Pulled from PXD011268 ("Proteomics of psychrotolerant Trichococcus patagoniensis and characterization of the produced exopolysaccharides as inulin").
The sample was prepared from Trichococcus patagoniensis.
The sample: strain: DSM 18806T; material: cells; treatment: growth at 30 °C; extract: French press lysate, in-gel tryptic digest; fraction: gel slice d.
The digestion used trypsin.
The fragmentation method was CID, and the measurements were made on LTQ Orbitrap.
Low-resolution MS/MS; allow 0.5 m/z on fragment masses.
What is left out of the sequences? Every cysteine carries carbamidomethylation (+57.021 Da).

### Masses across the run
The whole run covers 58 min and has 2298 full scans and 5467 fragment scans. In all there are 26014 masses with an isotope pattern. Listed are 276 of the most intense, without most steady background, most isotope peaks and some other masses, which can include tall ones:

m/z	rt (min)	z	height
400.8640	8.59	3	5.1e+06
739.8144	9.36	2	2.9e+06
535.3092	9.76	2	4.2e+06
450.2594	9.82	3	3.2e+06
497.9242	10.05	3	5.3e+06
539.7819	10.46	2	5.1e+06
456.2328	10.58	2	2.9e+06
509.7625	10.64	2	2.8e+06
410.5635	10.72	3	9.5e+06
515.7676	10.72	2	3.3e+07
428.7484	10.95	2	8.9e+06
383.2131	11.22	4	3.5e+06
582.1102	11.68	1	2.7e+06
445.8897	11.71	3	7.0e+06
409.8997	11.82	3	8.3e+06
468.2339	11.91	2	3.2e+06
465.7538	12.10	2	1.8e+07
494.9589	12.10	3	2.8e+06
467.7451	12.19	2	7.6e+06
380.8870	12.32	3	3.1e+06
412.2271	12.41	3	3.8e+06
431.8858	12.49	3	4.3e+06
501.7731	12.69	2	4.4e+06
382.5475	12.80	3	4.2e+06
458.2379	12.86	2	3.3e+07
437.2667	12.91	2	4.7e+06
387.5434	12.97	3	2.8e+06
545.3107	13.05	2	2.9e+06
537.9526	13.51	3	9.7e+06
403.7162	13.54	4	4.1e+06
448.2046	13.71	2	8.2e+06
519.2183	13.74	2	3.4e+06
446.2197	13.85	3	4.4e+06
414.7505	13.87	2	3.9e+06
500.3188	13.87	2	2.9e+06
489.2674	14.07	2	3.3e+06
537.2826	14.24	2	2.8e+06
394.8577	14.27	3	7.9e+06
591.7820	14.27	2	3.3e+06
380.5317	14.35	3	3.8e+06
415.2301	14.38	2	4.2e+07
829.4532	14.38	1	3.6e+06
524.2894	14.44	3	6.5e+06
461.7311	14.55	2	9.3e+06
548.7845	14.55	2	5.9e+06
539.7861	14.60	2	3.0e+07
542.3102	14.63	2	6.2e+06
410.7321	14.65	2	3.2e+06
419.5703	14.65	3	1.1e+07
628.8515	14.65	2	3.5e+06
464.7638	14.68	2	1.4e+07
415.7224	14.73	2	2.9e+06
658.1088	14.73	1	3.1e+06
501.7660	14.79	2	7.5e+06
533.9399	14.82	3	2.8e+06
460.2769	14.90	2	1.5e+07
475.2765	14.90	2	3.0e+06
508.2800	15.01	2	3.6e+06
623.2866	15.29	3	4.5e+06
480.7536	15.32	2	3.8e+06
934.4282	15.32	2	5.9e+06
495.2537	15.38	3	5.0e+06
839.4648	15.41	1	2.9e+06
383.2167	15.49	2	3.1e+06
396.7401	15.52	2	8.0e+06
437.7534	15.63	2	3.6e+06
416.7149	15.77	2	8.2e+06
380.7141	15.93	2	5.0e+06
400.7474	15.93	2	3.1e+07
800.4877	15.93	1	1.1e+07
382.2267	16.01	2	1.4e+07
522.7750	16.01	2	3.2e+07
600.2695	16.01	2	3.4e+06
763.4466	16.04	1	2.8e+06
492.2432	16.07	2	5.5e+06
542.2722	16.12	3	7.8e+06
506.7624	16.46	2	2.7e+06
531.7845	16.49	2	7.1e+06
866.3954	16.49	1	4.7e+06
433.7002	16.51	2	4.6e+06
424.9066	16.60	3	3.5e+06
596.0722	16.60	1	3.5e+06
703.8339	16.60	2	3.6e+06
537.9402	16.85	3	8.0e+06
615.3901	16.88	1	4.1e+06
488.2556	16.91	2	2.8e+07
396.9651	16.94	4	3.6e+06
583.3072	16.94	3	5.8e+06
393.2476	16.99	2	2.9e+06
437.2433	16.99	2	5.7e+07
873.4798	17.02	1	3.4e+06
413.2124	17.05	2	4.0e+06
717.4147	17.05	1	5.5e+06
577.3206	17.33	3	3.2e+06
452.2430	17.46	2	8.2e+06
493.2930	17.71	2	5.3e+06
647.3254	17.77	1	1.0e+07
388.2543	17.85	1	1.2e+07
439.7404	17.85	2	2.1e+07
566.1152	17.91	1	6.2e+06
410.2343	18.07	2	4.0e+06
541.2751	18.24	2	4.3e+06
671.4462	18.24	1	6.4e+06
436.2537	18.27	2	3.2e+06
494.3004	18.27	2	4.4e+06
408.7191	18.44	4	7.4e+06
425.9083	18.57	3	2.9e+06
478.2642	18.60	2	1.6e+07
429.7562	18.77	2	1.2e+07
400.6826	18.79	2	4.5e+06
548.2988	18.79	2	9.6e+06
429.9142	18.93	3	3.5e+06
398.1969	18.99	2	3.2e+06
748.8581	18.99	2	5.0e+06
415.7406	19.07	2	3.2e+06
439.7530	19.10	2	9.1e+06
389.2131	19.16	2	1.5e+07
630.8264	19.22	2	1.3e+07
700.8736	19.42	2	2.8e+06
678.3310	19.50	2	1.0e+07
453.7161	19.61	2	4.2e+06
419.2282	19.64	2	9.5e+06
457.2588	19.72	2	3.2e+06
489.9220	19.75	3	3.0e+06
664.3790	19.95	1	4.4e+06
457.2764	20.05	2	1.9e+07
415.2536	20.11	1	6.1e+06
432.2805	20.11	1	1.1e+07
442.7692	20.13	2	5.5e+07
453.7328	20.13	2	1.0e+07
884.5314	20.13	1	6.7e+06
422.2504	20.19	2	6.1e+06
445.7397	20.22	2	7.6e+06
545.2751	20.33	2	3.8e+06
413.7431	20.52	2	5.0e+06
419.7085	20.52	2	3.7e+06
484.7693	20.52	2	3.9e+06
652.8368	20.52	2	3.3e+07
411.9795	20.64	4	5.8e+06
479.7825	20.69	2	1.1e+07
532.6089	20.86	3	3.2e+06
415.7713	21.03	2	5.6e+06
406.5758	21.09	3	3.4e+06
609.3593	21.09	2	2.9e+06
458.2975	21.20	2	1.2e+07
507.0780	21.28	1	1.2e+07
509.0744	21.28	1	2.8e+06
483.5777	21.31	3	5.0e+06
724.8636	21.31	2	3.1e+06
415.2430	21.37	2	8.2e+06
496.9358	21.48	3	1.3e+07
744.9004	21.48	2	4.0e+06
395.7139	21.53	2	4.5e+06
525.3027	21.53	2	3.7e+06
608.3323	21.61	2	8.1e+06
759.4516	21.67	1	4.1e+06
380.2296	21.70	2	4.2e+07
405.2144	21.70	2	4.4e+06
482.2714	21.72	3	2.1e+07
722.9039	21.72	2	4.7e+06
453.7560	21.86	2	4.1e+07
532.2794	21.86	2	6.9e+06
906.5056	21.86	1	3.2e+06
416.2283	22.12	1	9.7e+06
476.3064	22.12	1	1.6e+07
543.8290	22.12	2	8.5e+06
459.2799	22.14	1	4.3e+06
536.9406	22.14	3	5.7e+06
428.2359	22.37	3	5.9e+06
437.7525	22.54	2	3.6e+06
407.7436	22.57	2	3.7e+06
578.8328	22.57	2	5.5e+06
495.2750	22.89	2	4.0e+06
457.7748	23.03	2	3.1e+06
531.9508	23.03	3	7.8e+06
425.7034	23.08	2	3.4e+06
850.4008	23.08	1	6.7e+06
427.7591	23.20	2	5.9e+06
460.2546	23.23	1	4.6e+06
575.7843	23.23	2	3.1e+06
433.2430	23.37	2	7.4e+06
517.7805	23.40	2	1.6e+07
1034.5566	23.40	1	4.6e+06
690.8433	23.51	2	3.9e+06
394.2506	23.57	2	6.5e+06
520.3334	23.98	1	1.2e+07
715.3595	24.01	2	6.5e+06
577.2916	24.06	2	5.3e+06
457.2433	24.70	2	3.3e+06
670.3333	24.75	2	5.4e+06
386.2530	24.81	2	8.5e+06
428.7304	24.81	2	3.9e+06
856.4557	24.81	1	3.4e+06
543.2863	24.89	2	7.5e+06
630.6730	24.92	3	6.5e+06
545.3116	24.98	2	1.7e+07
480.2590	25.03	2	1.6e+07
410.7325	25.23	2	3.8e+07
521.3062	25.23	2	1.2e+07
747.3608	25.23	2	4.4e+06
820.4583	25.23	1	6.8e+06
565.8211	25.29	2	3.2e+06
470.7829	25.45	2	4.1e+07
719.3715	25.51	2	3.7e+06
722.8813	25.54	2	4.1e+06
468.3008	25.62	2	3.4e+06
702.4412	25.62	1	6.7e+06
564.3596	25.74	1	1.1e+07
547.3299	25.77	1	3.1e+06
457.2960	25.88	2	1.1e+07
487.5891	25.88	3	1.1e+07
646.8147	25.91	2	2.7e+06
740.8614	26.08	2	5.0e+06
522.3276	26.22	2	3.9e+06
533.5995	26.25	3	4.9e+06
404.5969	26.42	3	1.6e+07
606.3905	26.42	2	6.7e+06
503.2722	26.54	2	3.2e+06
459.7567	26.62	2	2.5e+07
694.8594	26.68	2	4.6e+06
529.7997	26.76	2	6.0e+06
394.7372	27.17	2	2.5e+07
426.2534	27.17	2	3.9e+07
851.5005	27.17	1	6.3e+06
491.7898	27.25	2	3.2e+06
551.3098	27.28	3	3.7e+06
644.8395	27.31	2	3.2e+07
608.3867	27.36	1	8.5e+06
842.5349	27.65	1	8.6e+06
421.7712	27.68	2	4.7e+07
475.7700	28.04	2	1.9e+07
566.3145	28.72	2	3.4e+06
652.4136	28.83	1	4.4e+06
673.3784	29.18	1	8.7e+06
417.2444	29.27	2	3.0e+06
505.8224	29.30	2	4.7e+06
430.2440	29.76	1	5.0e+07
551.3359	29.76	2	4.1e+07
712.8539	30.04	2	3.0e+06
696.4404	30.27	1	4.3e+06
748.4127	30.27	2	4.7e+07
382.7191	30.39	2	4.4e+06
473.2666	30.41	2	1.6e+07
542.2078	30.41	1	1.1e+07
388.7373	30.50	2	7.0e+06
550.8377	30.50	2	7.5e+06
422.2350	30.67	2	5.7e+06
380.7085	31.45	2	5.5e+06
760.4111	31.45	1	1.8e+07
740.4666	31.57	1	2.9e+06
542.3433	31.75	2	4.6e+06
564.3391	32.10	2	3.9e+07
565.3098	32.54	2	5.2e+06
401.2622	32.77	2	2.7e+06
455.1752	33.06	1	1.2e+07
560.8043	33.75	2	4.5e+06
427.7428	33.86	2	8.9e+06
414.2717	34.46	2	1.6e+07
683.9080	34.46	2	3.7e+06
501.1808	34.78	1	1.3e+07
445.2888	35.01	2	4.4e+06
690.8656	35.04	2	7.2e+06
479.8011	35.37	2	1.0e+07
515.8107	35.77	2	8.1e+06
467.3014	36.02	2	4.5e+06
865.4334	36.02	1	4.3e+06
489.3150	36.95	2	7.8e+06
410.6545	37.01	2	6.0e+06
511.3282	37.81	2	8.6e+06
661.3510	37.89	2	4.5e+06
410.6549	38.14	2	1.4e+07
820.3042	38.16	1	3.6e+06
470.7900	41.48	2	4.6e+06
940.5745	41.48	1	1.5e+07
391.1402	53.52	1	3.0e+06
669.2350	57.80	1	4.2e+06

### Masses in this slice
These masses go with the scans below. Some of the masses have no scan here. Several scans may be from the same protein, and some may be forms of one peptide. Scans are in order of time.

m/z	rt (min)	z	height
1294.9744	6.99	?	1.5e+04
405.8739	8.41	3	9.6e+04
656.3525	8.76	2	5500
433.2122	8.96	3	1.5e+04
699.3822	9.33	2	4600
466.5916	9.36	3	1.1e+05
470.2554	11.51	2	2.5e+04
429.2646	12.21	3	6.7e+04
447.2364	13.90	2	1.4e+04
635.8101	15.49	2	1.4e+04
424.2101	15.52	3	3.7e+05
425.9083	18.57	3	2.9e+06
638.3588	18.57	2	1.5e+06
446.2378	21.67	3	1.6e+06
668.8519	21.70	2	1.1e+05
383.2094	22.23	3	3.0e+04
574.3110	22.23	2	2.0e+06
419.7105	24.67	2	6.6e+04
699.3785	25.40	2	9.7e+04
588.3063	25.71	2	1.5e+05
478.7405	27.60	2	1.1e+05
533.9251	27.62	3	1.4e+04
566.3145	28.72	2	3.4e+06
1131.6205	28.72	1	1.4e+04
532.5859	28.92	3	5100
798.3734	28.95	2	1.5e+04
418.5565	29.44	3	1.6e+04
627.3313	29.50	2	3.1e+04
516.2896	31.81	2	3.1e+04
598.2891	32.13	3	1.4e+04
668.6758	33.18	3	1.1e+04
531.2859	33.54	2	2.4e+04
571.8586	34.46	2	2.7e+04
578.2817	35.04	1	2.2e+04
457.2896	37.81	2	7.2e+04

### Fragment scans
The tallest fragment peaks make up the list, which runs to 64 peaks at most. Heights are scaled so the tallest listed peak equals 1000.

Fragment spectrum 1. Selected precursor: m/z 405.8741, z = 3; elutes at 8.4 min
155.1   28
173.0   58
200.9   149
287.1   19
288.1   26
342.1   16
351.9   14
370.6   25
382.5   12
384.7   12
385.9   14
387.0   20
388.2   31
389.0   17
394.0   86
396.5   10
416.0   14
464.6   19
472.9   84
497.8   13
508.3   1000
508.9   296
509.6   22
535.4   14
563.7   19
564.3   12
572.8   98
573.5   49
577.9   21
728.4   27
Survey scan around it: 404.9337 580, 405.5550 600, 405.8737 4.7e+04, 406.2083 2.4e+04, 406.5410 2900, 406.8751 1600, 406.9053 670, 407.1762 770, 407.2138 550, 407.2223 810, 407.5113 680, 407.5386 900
Candidate: AEANQEREIR
Probability correct: 99%
Source protein: Acyl-CoA hydrolase (C8U37_1295, A0A2T5I952)
Peak annotations:
  173.0 a2
  200.9 b2
  288.1 y2
  472.9 y7++
  508.3 y8++
  572.8 y9++

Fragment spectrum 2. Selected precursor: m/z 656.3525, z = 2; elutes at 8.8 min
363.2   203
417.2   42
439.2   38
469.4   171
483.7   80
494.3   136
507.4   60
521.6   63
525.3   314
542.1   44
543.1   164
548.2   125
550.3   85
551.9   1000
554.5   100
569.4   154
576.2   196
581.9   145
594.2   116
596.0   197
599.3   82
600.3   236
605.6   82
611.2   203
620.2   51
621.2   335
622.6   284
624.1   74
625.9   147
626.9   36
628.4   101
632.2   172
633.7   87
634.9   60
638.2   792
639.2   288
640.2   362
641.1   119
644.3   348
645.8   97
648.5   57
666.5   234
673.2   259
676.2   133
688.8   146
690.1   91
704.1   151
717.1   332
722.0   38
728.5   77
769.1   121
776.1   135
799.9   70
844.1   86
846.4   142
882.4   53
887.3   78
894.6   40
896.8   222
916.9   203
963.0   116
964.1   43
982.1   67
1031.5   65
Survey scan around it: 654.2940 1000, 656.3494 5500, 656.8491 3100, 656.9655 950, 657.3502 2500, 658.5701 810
Candidate: unidentified

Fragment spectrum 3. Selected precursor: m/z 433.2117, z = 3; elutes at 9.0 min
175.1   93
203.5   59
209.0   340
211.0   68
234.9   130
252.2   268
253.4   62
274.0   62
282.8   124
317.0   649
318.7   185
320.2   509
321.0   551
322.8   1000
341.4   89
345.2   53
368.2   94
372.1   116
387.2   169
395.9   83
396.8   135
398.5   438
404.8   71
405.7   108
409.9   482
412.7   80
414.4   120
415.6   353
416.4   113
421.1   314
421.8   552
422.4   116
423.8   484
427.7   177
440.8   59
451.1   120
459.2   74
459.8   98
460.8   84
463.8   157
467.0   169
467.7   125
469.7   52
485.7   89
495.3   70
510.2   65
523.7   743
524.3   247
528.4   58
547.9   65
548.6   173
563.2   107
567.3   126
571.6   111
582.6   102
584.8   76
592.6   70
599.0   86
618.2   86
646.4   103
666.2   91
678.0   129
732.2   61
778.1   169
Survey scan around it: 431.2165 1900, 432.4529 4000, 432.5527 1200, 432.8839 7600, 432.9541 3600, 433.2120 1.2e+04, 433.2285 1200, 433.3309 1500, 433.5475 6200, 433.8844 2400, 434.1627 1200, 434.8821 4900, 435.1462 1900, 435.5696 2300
Candidate: NHLDADEATRR
Probability correct: 80%
Other contenders: anything else (20%)
Source protein: Dephospho-CoA kinase (coaE, A0A2T5IQX4), if the peptide is right
Peak annotations:
  175.1 y1
  252.2 b2
  317.0 y5++
  398.5 b7++
  409.9 y7++
  414.4 y3-H2O
  467.7 y8++
  523.7 y9++
  592.6 y10++
  666.2 b6

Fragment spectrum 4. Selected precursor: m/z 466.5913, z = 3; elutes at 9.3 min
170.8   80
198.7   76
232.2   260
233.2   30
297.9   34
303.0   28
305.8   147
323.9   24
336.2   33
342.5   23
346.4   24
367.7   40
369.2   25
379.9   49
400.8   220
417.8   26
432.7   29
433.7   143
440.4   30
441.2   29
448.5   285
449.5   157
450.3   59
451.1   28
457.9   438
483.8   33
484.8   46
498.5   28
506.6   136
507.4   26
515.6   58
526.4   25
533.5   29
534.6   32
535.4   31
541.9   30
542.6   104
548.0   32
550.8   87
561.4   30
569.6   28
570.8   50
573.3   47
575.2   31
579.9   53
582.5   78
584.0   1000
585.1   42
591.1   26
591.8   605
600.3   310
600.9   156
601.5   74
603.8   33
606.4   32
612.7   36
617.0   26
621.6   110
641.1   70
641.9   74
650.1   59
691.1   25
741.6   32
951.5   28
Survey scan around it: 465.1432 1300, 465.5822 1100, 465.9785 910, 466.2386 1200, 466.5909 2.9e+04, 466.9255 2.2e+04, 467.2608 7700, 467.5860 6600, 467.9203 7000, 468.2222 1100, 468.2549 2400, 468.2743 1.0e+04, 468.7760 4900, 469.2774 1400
Candidate: VVVADSRAPRDGR
Probability correct: 99%
Source protein: Small ribosomal subunit protein bS16 (rpsP, A0A2T5IAE5)
Peak annotations:
  232.2 y2
  305.8 y8+++
  336.2 y6++
  369.2 b4
  400.8 y11+++
  433.7 y12+++
  448.5 b9++
  457.9 y8++
  506.6 y9-H2O++ or y9-NH3++
  526.4 b10++
  550.8 y10++
  584.0 b11++
  600.3 y5

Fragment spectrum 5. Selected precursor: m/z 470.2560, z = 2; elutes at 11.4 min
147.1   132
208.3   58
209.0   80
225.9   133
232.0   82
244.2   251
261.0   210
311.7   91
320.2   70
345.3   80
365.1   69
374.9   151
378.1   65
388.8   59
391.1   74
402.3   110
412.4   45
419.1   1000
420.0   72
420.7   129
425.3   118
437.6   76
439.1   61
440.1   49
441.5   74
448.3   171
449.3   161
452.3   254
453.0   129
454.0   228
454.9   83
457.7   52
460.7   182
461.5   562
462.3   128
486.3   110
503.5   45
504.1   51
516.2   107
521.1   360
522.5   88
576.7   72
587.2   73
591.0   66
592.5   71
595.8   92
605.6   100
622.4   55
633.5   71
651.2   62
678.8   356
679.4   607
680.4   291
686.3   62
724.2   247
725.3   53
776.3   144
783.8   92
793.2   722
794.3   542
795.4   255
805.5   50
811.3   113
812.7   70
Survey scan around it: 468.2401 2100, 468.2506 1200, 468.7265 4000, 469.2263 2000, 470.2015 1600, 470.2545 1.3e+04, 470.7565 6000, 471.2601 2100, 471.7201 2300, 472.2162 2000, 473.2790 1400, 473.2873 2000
Candidate: RYVPYNK
Probability correct: 99%
Source protein: site-specific DNA-methyltransferase (adenine-specific) (C8U37_11466, A0A2T5IHK9)
Peak annotations:
  147.1 y1
  261.0 y2
  320.2 b2
  391.1 a3
  402.3 b3-NH3
  419.1 b3
  420.0 b3 iso1
  461.5 parent-H2O++
  504.1 y4-NH3
  516.2 b4
  521.1 y4
  651.2 a5
  679.4 b5
  680.4 b5 iso1
  776.3 b6-NH3
  793.2 b6

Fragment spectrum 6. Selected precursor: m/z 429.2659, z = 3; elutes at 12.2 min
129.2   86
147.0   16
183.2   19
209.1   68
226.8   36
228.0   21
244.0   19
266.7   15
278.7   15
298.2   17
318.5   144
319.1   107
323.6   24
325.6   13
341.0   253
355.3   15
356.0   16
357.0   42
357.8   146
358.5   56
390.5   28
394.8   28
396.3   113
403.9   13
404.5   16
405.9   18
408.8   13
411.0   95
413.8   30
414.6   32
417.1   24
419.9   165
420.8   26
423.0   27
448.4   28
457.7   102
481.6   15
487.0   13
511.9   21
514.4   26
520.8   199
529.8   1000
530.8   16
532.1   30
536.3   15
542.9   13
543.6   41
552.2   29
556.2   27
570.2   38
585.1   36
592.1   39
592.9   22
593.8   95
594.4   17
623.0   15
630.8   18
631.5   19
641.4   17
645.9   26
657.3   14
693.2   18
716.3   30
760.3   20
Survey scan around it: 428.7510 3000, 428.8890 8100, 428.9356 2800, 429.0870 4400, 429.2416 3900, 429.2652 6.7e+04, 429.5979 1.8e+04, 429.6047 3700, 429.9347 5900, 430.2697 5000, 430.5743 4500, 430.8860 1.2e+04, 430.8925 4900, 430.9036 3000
Candidate: VKGSPTALKVGTK
Probability correct: 99%
Source protein: Protein YjdM (C8U37_10578, A0A2T5IN39)
Peak annotations:
  396.3 y12+++
  457.7 y9++
  520.8 y11-H2O++
  529.8 y11++
  532.1 y5
  552.2 b6-H2O
  593.8 y12++
  716.3 y7

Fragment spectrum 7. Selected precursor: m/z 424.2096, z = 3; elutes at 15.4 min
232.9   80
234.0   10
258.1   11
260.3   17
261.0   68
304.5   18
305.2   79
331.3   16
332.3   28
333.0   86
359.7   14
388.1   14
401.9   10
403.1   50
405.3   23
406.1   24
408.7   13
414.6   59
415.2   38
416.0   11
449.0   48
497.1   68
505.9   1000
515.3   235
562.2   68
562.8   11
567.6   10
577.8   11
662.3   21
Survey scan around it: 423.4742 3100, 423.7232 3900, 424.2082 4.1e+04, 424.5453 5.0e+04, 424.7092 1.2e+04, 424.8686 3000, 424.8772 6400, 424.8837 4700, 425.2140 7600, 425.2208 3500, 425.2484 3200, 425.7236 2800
Candidate: FINSGYEERR
Probability correct: 98%
Source protein: Acyl-CoA hydrolase (C8U37_1295, A0A2T5I952)
Peak annotations:
  232.9 a2
  333.0 b6-H2O++
  405.3 y6++
  406.1 b7++
  449.0 y7++
  505.9 y8++
  562.2 y9++

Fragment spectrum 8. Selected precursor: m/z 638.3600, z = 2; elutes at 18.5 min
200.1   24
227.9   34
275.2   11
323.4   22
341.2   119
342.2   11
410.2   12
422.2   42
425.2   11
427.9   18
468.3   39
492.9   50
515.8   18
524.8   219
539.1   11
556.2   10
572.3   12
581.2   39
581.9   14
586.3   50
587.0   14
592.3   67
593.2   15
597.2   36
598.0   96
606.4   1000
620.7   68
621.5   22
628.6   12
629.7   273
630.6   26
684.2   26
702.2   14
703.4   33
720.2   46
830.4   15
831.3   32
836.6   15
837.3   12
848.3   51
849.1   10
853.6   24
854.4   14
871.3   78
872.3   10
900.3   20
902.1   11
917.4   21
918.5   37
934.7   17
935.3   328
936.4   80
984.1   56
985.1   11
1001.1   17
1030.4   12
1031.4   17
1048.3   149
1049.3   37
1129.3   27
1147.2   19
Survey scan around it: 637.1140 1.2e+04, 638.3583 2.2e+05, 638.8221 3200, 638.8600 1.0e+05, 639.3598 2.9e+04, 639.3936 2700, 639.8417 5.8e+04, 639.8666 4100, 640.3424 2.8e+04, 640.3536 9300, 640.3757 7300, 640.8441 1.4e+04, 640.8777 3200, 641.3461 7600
Candidate: NLLSQQGIM[Oxidation]KK
Probability correct: 99%
Source protein: Small ribosomal subunit protein bS16 (rpsP, A0A2T5IAE5)
Peak annotations:
  200.1 a2
  227.9 b2
  341.2 b3
  422.2 y3
  468.3 y8++
  524.8 y9++
  581.2 y10++
  592.3 y5
  593.2 y5 iso1
  684.2 b6
  720.2 y6
  831.3 y7-NH3
  848.3 y7
  849.1 y7 iso1
  917.4 y8-H2O
  935.3 y8
  936.4 y8 iso1
  1048.3 y9
  1049.3 y9 iso1
  1129.3 b10

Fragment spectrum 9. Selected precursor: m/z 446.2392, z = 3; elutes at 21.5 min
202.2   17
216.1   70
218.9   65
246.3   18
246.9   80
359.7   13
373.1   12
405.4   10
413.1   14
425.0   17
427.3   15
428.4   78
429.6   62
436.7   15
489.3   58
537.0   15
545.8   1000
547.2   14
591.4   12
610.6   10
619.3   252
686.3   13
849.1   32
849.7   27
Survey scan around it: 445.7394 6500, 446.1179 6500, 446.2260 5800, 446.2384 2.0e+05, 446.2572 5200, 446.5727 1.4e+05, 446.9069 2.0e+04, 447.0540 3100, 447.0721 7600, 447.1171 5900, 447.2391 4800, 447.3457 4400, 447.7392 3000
Candidate: VFLKYGPNNER
Probability correct: 99%
Source protein: Small ribosomal subunit protein uS8 (rpsH, A0A2T5IPA9)
Peak annotations:
  218.9 a2
  246.9 b2
  489.3 y8++
  545.8 y9++
  619.3 y10++
  849.1 y7

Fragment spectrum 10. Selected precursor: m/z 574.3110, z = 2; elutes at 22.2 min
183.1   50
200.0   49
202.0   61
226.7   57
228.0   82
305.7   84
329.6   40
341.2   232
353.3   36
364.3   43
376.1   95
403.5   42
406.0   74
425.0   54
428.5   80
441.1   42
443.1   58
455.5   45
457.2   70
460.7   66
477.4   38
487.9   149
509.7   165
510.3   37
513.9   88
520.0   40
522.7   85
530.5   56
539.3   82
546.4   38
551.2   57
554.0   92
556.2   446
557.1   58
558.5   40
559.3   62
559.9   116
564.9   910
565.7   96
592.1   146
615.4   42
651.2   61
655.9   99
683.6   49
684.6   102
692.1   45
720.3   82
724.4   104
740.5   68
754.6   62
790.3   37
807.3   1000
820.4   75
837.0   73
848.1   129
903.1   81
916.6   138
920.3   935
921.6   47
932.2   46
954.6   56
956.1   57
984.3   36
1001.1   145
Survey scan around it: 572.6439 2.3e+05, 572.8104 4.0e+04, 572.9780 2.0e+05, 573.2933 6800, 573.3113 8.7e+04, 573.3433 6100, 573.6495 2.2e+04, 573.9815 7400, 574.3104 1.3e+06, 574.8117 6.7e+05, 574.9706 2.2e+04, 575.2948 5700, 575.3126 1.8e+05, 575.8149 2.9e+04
Relative to scan 8, this peptide measures about 128.10 Da lighter. Recurring here: scan 8's b2 and b3. Shifted by that mass: scan 8's b6 to 556.2 (b5 here), y6 to 592.1 (y5 here), y7 to 720.3 (y6 here), y8 to 807.3 (y7 here), y9 to 920.3 (y8 here).
Candidate: NLLSQQGIM[Oxidation]K
Probability correct: 99%
Source protein: Small ribosomal subunit protein bS16 (rpsP, A0A2T5IAE5)
Peak annotations:
  200.0 a2
  228.0 b2
  341.2 b3
  460.7 y8++
  539.3 b5-NH3
  556.2 b5
  557.1 b5 iso1
  564.9 parent-H2O++
  592.1 y5
  720.3 y6
  724.4 b7-NH3
  790.3 y7-NH3
  807.3 y7
  920.3 y8

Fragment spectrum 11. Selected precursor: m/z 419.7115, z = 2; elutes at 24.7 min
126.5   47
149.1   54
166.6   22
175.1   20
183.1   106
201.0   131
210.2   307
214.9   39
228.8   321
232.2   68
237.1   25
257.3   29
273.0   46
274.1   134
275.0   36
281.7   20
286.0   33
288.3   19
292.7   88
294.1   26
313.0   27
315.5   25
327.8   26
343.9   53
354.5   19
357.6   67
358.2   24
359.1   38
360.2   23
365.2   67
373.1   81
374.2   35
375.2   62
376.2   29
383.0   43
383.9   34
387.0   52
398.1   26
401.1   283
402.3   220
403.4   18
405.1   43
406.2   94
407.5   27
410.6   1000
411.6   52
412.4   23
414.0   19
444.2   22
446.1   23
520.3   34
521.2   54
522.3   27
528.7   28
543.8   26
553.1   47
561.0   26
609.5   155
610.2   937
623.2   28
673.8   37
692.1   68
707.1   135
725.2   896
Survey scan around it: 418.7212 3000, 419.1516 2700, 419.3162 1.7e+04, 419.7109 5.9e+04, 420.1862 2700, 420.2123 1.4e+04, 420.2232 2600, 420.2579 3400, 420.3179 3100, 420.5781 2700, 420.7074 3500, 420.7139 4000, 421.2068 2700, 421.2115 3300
Candidate: IDGFGAMK
Probability correct: 99%
Source protein: Protein YjdM (C8U37_10578, A0A2T5IN39)
Peak annotations:
  201.0 a2
  228.8 b2
  286.0 b3
  406.2 y4
  410.6 parent-H2O++
  553.1 y5
  610.2 y6
  692.1 b7
  707.1 y7-H2O
  725.2 y7

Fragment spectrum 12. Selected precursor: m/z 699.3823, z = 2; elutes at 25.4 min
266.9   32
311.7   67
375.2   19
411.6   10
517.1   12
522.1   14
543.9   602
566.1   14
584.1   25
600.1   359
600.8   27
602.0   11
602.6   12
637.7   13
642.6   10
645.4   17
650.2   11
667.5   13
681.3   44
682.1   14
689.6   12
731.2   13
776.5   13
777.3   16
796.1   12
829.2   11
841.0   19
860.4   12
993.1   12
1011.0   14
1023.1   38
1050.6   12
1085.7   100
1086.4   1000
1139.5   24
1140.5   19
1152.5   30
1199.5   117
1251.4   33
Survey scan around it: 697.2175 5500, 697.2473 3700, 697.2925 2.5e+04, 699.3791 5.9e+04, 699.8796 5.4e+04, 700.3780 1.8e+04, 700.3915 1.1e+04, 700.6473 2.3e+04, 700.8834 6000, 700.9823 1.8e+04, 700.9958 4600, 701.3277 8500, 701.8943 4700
Candidate: VVIPEEEQVEVK
Probability correct: 99%
Source protein: Transcription termination/antitermination protein NusG (nusG, A0A2T5IJC4)
Peak annotations:
  543.9 y9++
  584.1 y5-H2O
  600.1 y10++
  1086.4 y9
  1152.5 b10
  1199.5 y10
  1251.4 b11

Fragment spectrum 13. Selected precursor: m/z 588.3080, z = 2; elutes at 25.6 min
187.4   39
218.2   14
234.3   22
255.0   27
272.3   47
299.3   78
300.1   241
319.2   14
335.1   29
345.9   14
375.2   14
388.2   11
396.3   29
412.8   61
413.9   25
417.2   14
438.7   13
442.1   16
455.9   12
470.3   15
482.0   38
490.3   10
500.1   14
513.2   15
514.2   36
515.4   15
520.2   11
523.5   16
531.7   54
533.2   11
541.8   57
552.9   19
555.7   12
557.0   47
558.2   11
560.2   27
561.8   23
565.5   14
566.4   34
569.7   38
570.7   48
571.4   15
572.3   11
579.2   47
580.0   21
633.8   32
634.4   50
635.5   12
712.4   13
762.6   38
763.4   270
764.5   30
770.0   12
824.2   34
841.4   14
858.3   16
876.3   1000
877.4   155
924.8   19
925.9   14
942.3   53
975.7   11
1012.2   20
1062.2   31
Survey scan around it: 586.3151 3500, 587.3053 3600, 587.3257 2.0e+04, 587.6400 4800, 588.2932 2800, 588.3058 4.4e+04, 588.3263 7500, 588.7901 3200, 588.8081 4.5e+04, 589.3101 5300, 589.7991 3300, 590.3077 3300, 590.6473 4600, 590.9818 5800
Candidate: LWIENNATSK
Probability correct: 99%
Source protein: site-specific DNA-methyltransferase (adenine-specific) (C8U37_11466, A0A2T5IHK9)
Peak annotations:
  300.1 b2
  335.1 y3
  514.2 a4
  531.7 y9++
  579.2 parent-H2O++
  763.4 y7
  764.5 y7 iso1
  824.2 b7-NH3
  876.3 y8
  877.4 y8 iso1
  942.3 b8
  1062.2 y9

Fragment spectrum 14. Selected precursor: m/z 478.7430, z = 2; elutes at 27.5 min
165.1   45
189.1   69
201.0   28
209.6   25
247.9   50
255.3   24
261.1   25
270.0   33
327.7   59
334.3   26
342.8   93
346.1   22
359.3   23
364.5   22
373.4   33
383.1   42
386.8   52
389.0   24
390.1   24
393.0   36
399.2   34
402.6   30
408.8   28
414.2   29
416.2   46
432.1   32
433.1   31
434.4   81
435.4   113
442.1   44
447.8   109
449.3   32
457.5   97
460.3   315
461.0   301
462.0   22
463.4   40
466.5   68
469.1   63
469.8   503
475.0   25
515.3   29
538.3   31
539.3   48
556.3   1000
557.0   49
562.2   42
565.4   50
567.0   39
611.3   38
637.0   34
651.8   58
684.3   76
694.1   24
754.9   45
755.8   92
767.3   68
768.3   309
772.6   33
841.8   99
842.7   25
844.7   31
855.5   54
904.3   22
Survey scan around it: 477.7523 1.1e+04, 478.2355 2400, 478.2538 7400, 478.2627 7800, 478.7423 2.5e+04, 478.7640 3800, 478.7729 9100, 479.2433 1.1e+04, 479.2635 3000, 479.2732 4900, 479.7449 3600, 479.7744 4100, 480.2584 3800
Candidate: TSMEIFTK
Probability correct: 98%
Source protein: Acyl-CoA hydrolase (C8U37_1295, A0A2T5I952)
Peak annotations:
  189.1 b2
  449.3 b4
  469.8 parent-H2O++
  562.2 b5
  768.3 y6
  855.5 y7

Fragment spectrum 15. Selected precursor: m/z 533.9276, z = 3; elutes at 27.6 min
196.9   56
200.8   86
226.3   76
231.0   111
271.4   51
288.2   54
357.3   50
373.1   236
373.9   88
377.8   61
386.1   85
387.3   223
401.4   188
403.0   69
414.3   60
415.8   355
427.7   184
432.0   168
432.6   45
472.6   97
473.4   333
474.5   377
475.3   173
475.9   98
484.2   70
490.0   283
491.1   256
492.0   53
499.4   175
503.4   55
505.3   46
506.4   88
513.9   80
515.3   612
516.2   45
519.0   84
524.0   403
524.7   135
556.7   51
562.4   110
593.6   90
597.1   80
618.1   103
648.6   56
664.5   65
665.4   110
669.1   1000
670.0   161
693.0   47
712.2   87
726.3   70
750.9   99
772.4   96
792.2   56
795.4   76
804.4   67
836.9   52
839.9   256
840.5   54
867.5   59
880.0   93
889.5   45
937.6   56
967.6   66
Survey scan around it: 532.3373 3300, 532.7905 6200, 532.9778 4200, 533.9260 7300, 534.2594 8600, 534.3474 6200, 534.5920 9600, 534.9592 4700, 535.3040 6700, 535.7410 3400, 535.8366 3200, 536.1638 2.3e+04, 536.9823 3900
Candidate: unassigned

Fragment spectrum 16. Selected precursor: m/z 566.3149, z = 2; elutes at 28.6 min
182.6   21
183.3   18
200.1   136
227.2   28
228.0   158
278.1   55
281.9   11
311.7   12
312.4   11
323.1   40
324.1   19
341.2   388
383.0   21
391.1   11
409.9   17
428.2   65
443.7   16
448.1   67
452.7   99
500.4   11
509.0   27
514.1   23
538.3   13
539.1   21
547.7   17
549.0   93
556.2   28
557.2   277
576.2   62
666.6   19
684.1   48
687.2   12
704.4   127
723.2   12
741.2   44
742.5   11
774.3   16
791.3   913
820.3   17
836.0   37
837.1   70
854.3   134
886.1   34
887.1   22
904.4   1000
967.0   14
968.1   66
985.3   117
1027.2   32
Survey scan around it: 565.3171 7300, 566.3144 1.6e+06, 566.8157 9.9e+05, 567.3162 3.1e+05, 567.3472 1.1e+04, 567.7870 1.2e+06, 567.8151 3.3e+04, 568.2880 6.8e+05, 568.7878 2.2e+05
Relative to scan 10, this peptide measures about 15.99 Da lighter. The peaks in common include scan 10's b2, b3 and b5. Shifted by that mass, divided by the ion's charge: that scan's y5 to 576.2, y6 to 704.4, y7 to 791.3, y8 to 904.4, y8++ to 452.7.
Candidate: NLLSQQGIMK
Probability correct: 99%
Source protein: Small ribosomal subunit protein bS16 (rpsP, A0A2T5IAE5)
Peak annotations:
  200.1 a2
  228.0 b2
  278.1 y2
  323.1 b3-H2O
  341.2 b3
  391.1 y3
  428.2 b4
  448.1 y4
  452.7 y8++
  539.1 b5-NH3
  556.2 b5
  557.2 parent-H2O++
  576.2 y5
  684.1 b6
  704.4 y6
  741.2 b7
  791.3 y7
  854.3 b8
  904.4 y8
  985.3 b9

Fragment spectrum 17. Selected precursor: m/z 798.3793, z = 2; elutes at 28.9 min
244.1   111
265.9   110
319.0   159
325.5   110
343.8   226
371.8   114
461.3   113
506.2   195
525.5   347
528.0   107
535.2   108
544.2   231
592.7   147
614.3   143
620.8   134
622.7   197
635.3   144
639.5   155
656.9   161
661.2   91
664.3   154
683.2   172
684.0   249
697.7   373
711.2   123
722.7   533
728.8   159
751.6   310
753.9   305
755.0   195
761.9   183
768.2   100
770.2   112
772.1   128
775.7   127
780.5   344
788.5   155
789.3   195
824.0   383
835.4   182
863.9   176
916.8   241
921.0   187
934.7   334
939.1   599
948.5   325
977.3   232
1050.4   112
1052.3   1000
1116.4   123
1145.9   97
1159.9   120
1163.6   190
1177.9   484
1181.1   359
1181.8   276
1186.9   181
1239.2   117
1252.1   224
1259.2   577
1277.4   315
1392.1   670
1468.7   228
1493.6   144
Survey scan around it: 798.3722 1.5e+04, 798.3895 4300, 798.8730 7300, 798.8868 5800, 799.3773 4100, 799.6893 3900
Candidate: ETIAELDYDQVDKG
Probability correct: 99%
Source protein: Transcription termination/antitermination protein NusG (nusG, A0A2T5IJC4)
Peak annotations:
  319.0 y3
  343.8 b3
  528.0 y5-H2O
  656.9 b6
  661.2 y6
  683.2 y12++
  772.1 b7
  789.3 parent-H2O++
  824.0 y7
  921.0 y8-H2O
  939.1 y8
  1052.3 y9
  1181.1 y10
  1252.1 y11
  1259.2 b11-H2O
  1277.4 b11

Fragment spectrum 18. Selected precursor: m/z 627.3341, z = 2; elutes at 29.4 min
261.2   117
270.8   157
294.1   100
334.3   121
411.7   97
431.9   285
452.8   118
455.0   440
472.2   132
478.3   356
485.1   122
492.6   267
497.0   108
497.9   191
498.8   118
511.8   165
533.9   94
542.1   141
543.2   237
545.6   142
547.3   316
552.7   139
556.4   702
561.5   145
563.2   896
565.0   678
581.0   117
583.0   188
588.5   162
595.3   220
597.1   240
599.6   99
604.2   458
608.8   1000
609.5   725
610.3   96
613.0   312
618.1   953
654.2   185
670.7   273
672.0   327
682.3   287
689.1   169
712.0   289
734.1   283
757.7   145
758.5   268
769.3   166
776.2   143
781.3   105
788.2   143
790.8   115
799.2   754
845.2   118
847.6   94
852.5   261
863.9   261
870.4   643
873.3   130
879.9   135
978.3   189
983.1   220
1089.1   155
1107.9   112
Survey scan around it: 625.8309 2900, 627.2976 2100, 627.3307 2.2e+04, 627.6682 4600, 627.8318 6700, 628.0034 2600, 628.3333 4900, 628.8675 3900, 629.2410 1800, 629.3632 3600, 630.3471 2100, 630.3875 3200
Candidate: AAQLASFSIAM[Oxidation]K
Probability correct: 99%
Source protein: site-specific DNA-methyltransferase (adenine-specific) (C8U37_11466, A0A2T5IHK9)
Peak annotations:
  270.8 b3
  294.1 y2
  455.0 b5
  478.3 y4
  542.1 b6
  556.4 y10++
  565.0 y5
  618.1 parent-H2O++
  689.1 b7
  712.0 y6
  776.2 b8
  799.2 y7
  870.4 y8

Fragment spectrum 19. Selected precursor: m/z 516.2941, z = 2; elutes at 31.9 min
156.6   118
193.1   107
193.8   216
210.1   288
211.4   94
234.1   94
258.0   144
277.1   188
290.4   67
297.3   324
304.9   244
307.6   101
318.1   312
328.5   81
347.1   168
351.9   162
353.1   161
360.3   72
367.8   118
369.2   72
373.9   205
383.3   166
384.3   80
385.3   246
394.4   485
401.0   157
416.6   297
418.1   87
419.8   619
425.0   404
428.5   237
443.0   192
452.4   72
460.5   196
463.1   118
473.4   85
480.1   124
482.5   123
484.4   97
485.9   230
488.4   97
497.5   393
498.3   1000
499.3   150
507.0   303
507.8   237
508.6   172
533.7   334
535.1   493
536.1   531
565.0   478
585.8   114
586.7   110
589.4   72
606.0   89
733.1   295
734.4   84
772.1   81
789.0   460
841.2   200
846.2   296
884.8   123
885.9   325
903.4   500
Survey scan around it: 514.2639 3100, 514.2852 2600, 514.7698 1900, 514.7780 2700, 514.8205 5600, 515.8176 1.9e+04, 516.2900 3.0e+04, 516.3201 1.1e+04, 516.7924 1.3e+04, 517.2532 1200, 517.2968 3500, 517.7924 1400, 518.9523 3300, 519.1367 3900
Candidate: AGGGSLESILK
Probability correct: 70%
Other contenders: anything else (30%)
Source protein: 2-iminobutanoate/2-iminopropanoate deaminase (C8U37_10514, A0A2T5IMY2), if the peptide is right
Peak annotations:
  425.0 b6-H2O
  443.0 b6
  452.4 y9++
  507.0 parent-H2O++
  589.4 y5
  772.1 b9
  789.0 y7
  846.2 y8
  903.4 y9

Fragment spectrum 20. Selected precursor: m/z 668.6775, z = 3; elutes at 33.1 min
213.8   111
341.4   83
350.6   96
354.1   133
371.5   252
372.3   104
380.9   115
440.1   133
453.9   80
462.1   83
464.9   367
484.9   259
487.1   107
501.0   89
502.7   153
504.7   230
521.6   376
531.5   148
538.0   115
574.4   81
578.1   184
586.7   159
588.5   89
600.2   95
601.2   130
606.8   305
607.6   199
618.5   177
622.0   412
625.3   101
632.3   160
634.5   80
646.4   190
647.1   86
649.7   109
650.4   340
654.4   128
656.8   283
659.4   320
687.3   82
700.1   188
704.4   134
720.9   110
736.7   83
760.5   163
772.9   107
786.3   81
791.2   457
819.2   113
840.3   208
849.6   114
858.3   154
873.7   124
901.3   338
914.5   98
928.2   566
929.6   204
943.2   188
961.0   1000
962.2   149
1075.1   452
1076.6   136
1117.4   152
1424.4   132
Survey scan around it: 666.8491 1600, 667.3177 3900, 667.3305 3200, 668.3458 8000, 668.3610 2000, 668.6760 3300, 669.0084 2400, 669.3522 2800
Candidate: AIYQSDLGINPANDGSVIR isolated at M+1
Probability correct: 90%
Source protein: Ribosome-recycling factor (frr, A0A2T5IKA4)
Peak annotations:
  464.9 y9++
  521.6 y10++
  538.0 b10++
  578.1 y11++
  586.7 b11++
  606.8 y12++
  622.0 b12++
  720.9 y14++
  736.7 b14++
  791.2 b7
  858.3 b17++
  928.2 y9

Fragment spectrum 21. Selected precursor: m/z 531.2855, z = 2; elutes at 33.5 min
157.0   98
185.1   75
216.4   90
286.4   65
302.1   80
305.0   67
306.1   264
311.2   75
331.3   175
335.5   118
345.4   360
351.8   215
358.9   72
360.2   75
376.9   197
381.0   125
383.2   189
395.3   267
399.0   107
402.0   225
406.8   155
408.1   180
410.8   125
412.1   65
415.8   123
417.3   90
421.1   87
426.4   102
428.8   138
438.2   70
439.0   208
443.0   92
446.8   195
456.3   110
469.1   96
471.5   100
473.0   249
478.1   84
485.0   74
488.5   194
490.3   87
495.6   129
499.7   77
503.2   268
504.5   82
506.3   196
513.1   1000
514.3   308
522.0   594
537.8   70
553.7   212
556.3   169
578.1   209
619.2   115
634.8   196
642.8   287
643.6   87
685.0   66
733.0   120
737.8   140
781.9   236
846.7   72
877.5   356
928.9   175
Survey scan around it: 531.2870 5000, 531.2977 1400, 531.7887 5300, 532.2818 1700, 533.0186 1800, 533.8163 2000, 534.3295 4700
Candidate: AIEELSLMR
Probability correct: 95%
Source protein: Guanylate kinase (gmk, A0A2T5IRI4)
Peak annotations:
  157.0 a2 or y1-H2O
  185.1 b2
  306.1 y2
  443.0 b4
  506.3 y4
  522.0 parent-H2O++
  556.3 b5
  877.5 y7

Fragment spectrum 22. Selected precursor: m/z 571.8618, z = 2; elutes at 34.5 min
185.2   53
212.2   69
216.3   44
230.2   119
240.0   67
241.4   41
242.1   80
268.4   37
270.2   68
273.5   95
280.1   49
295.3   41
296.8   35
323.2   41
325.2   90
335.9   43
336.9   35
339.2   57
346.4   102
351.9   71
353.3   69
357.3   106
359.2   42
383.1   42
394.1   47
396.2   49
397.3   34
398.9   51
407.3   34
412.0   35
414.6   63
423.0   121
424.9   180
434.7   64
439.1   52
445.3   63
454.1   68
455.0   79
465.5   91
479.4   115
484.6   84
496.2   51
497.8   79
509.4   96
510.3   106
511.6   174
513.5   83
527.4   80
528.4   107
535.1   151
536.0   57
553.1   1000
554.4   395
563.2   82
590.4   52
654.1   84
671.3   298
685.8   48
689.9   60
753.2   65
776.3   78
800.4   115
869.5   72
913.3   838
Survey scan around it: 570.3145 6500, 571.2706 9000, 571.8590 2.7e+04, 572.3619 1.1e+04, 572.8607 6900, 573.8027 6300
Candidate: TKLEIANILK
Probability correct: 90%
Source protein: Small ribosomal subunit protein uS8 (rpsH, A0A2T5IPA9)
Peak annotations:
  230.2 b2
  242.1 y2-H2O
  325.2 b3-H2O
  454.1 b4-H2O
  671.3 y6
  753.2 b7-NH3
  800.4 y7
  913.3 y8

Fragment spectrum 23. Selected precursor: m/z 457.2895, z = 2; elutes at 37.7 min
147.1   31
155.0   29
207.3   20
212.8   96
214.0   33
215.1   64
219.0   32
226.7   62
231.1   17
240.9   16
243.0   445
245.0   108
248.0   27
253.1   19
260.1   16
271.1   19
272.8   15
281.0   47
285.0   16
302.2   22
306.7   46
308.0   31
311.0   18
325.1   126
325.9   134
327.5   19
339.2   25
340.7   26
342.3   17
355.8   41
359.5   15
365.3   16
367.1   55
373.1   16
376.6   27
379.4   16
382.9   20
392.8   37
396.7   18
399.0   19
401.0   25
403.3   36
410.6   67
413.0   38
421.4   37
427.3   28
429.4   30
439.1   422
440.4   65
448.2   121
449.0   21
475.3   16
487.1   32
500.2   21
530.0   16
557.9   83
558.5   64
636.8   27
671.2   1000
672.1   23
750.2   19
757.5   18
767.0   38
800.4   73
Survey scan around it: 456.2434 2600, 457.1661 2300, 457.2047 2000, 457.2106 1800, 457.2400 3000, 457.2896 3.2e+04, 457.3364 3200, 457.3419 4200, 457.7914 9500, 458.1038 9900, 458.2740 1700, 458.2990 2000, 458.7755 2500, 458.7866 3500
Candidate: LEIANILK
Probability correct: 99%
Source protein: Small ribosomal subunit protein uS8 (rpsH, A0A2T5IPA9)
Peak annotations:
  147.1 y1
  243.0 b2
  448.2 parent-H2O++
  487.1 y4
  557.9 y5
  671.2 y6
  672.1 y6 iso1
  800.4 y7

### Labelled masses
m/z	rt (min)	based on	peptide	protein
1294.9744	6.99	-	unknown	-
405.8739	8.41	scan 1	AEANQEREIR	Acyl-CoA hydrolase (A0A2T5I952)
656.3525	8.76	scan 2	unknown	-
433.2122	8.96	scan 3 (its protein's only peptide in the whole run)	NHLDADEATRR (uncertain)	coaE, if the peptide is right (rests on one peptide)
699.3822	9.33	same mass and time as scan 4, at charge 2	VVVADSRAPRDGR	rpsP
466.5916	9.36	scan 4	VVVADSRAPRDGR	rpsP
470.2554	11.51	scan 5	RYVPYNK	site-specific DNA-methyltransferase (adenine-specific) (A0A2T5IHK9)
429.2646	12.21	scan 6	VKGSPTALKVGTK	Protein YjdM (A0A2T5IN39)
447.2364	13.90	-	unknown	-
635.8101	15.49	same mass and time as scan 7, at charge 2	FINSGYEERR	Acyl-CoA hydrolase (A0A2T5I952)
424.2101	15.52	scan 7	FINSGYEERR	Acyl-CoA hydrolase (A0A2T5I952)
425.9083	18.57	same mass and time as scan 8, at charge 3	NLLSQQGIM[Oxidation]KK	rpsP
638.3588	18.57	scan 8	NLLSQQGIM[Oxidation]KK	rpsP
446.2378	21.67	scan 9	VFLKYGPNNER	rpsH
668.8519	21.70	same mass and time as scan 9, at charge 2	VFLKYGPNNER	rpsH
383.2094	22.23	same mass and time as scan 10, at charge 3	NLLSQQGIM[Oxidation]K	rpsP
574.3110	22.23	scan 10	NLLSQQGIM[Oxidation]K	rpsP
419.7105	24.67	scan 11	IDGFGAMK	Protein YjdM (A0A2T5IN39)
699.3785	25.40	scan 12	VVIPEEEQVEVK	nusG
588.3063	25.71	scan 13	LWIENNATSK	site-specific DNA-methyltransferase (adenine-specific) (A0A2T5IHK9)
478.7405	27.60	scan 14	TSMEIFTK	Acyl-CoA hydrolase (A0A2T5I952)
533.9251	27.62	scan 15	unknown	-
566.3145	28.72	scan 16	NLLSQQGIMK	rpsP
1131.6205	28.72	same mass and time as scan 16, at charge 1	NLLSQQGIMK	rpsP
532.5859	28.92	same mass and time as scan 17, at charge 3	ETIAELDYDQVDKG	nusG
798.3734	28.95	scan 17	ETIAELDYDQVDKG	nusG
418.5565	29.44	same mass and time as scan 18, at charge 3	AAQLASFSIAM[Oxidation]K	site-specific DNA-methyltransferase (adenine-specific) (A0A2T5IHK9)
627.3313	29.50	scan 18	AAQLASFSIAM[Oxidation]K	site-specific DNA-methyltransferase (adenine-specific) (A0A2T5IHK9)
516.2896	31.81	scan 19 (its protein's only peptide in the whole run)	AGGGSLESILK (uncertain)	2-iminobutanoate/2-iminopropanoate deaminase (A0A2T5IMY2), if the peptide is right (rests on one peptide)
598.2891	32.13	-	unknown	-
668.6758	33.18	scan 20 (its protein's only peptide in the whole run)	AIYQSDLGINPANDGSVIR isolated at M+1	frr (rests on one peptide)
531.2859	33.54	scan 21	AIEELSLMR	gmk
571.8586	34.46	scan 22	TKLEIANILK	rpsH
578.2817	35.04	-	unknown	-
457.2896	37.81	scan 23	LEIANILK	rpsH

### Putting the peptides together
- Scans 1, 7 and 14: 3 peptides of Acyl-CoA hydrolase (C8U37_1295, A0A2T5I952). These scans cover residues 2-11, 92-99 and 145-154 of its 179 residues.
- Scans 4, 8, 10 and 16: 3 peptides of Small ribosomal subunit protein bS16 (rpsP, A0A2T5IAE5). These scans cover residues 20-32 and 72-82 of its 90 residues.
- Scans 5, 13 and 18: 3 peptides of site-specific DNA-methyltransferase (adenine-specific) (C8U37_11466, A0A2T5IHK9). These scans cover residues 262-271, 358-369 and 701-707 of its 1176 residues.
- Scans 6 and 11: 2 peptides of Protein YjdM (C8U37_10578, A0A2T5IN39). These scans cover residues 68-80 and 97-104 of its 113 residues.
- Scans 9, 22 and 23: 3 peptides of Small ribosomal subunit protein uS8 (rpsH, A0A2T5IPA9). These scans cover residues 32-41 and 62-72 of its 132 residues.
- Scans 12 and 17: 2 peptides of Transcription termination/antitermination protein NusG (nusG, A0A2T5IJC4). These scans cover residues 43-54 and 169-182 of its 182 residues.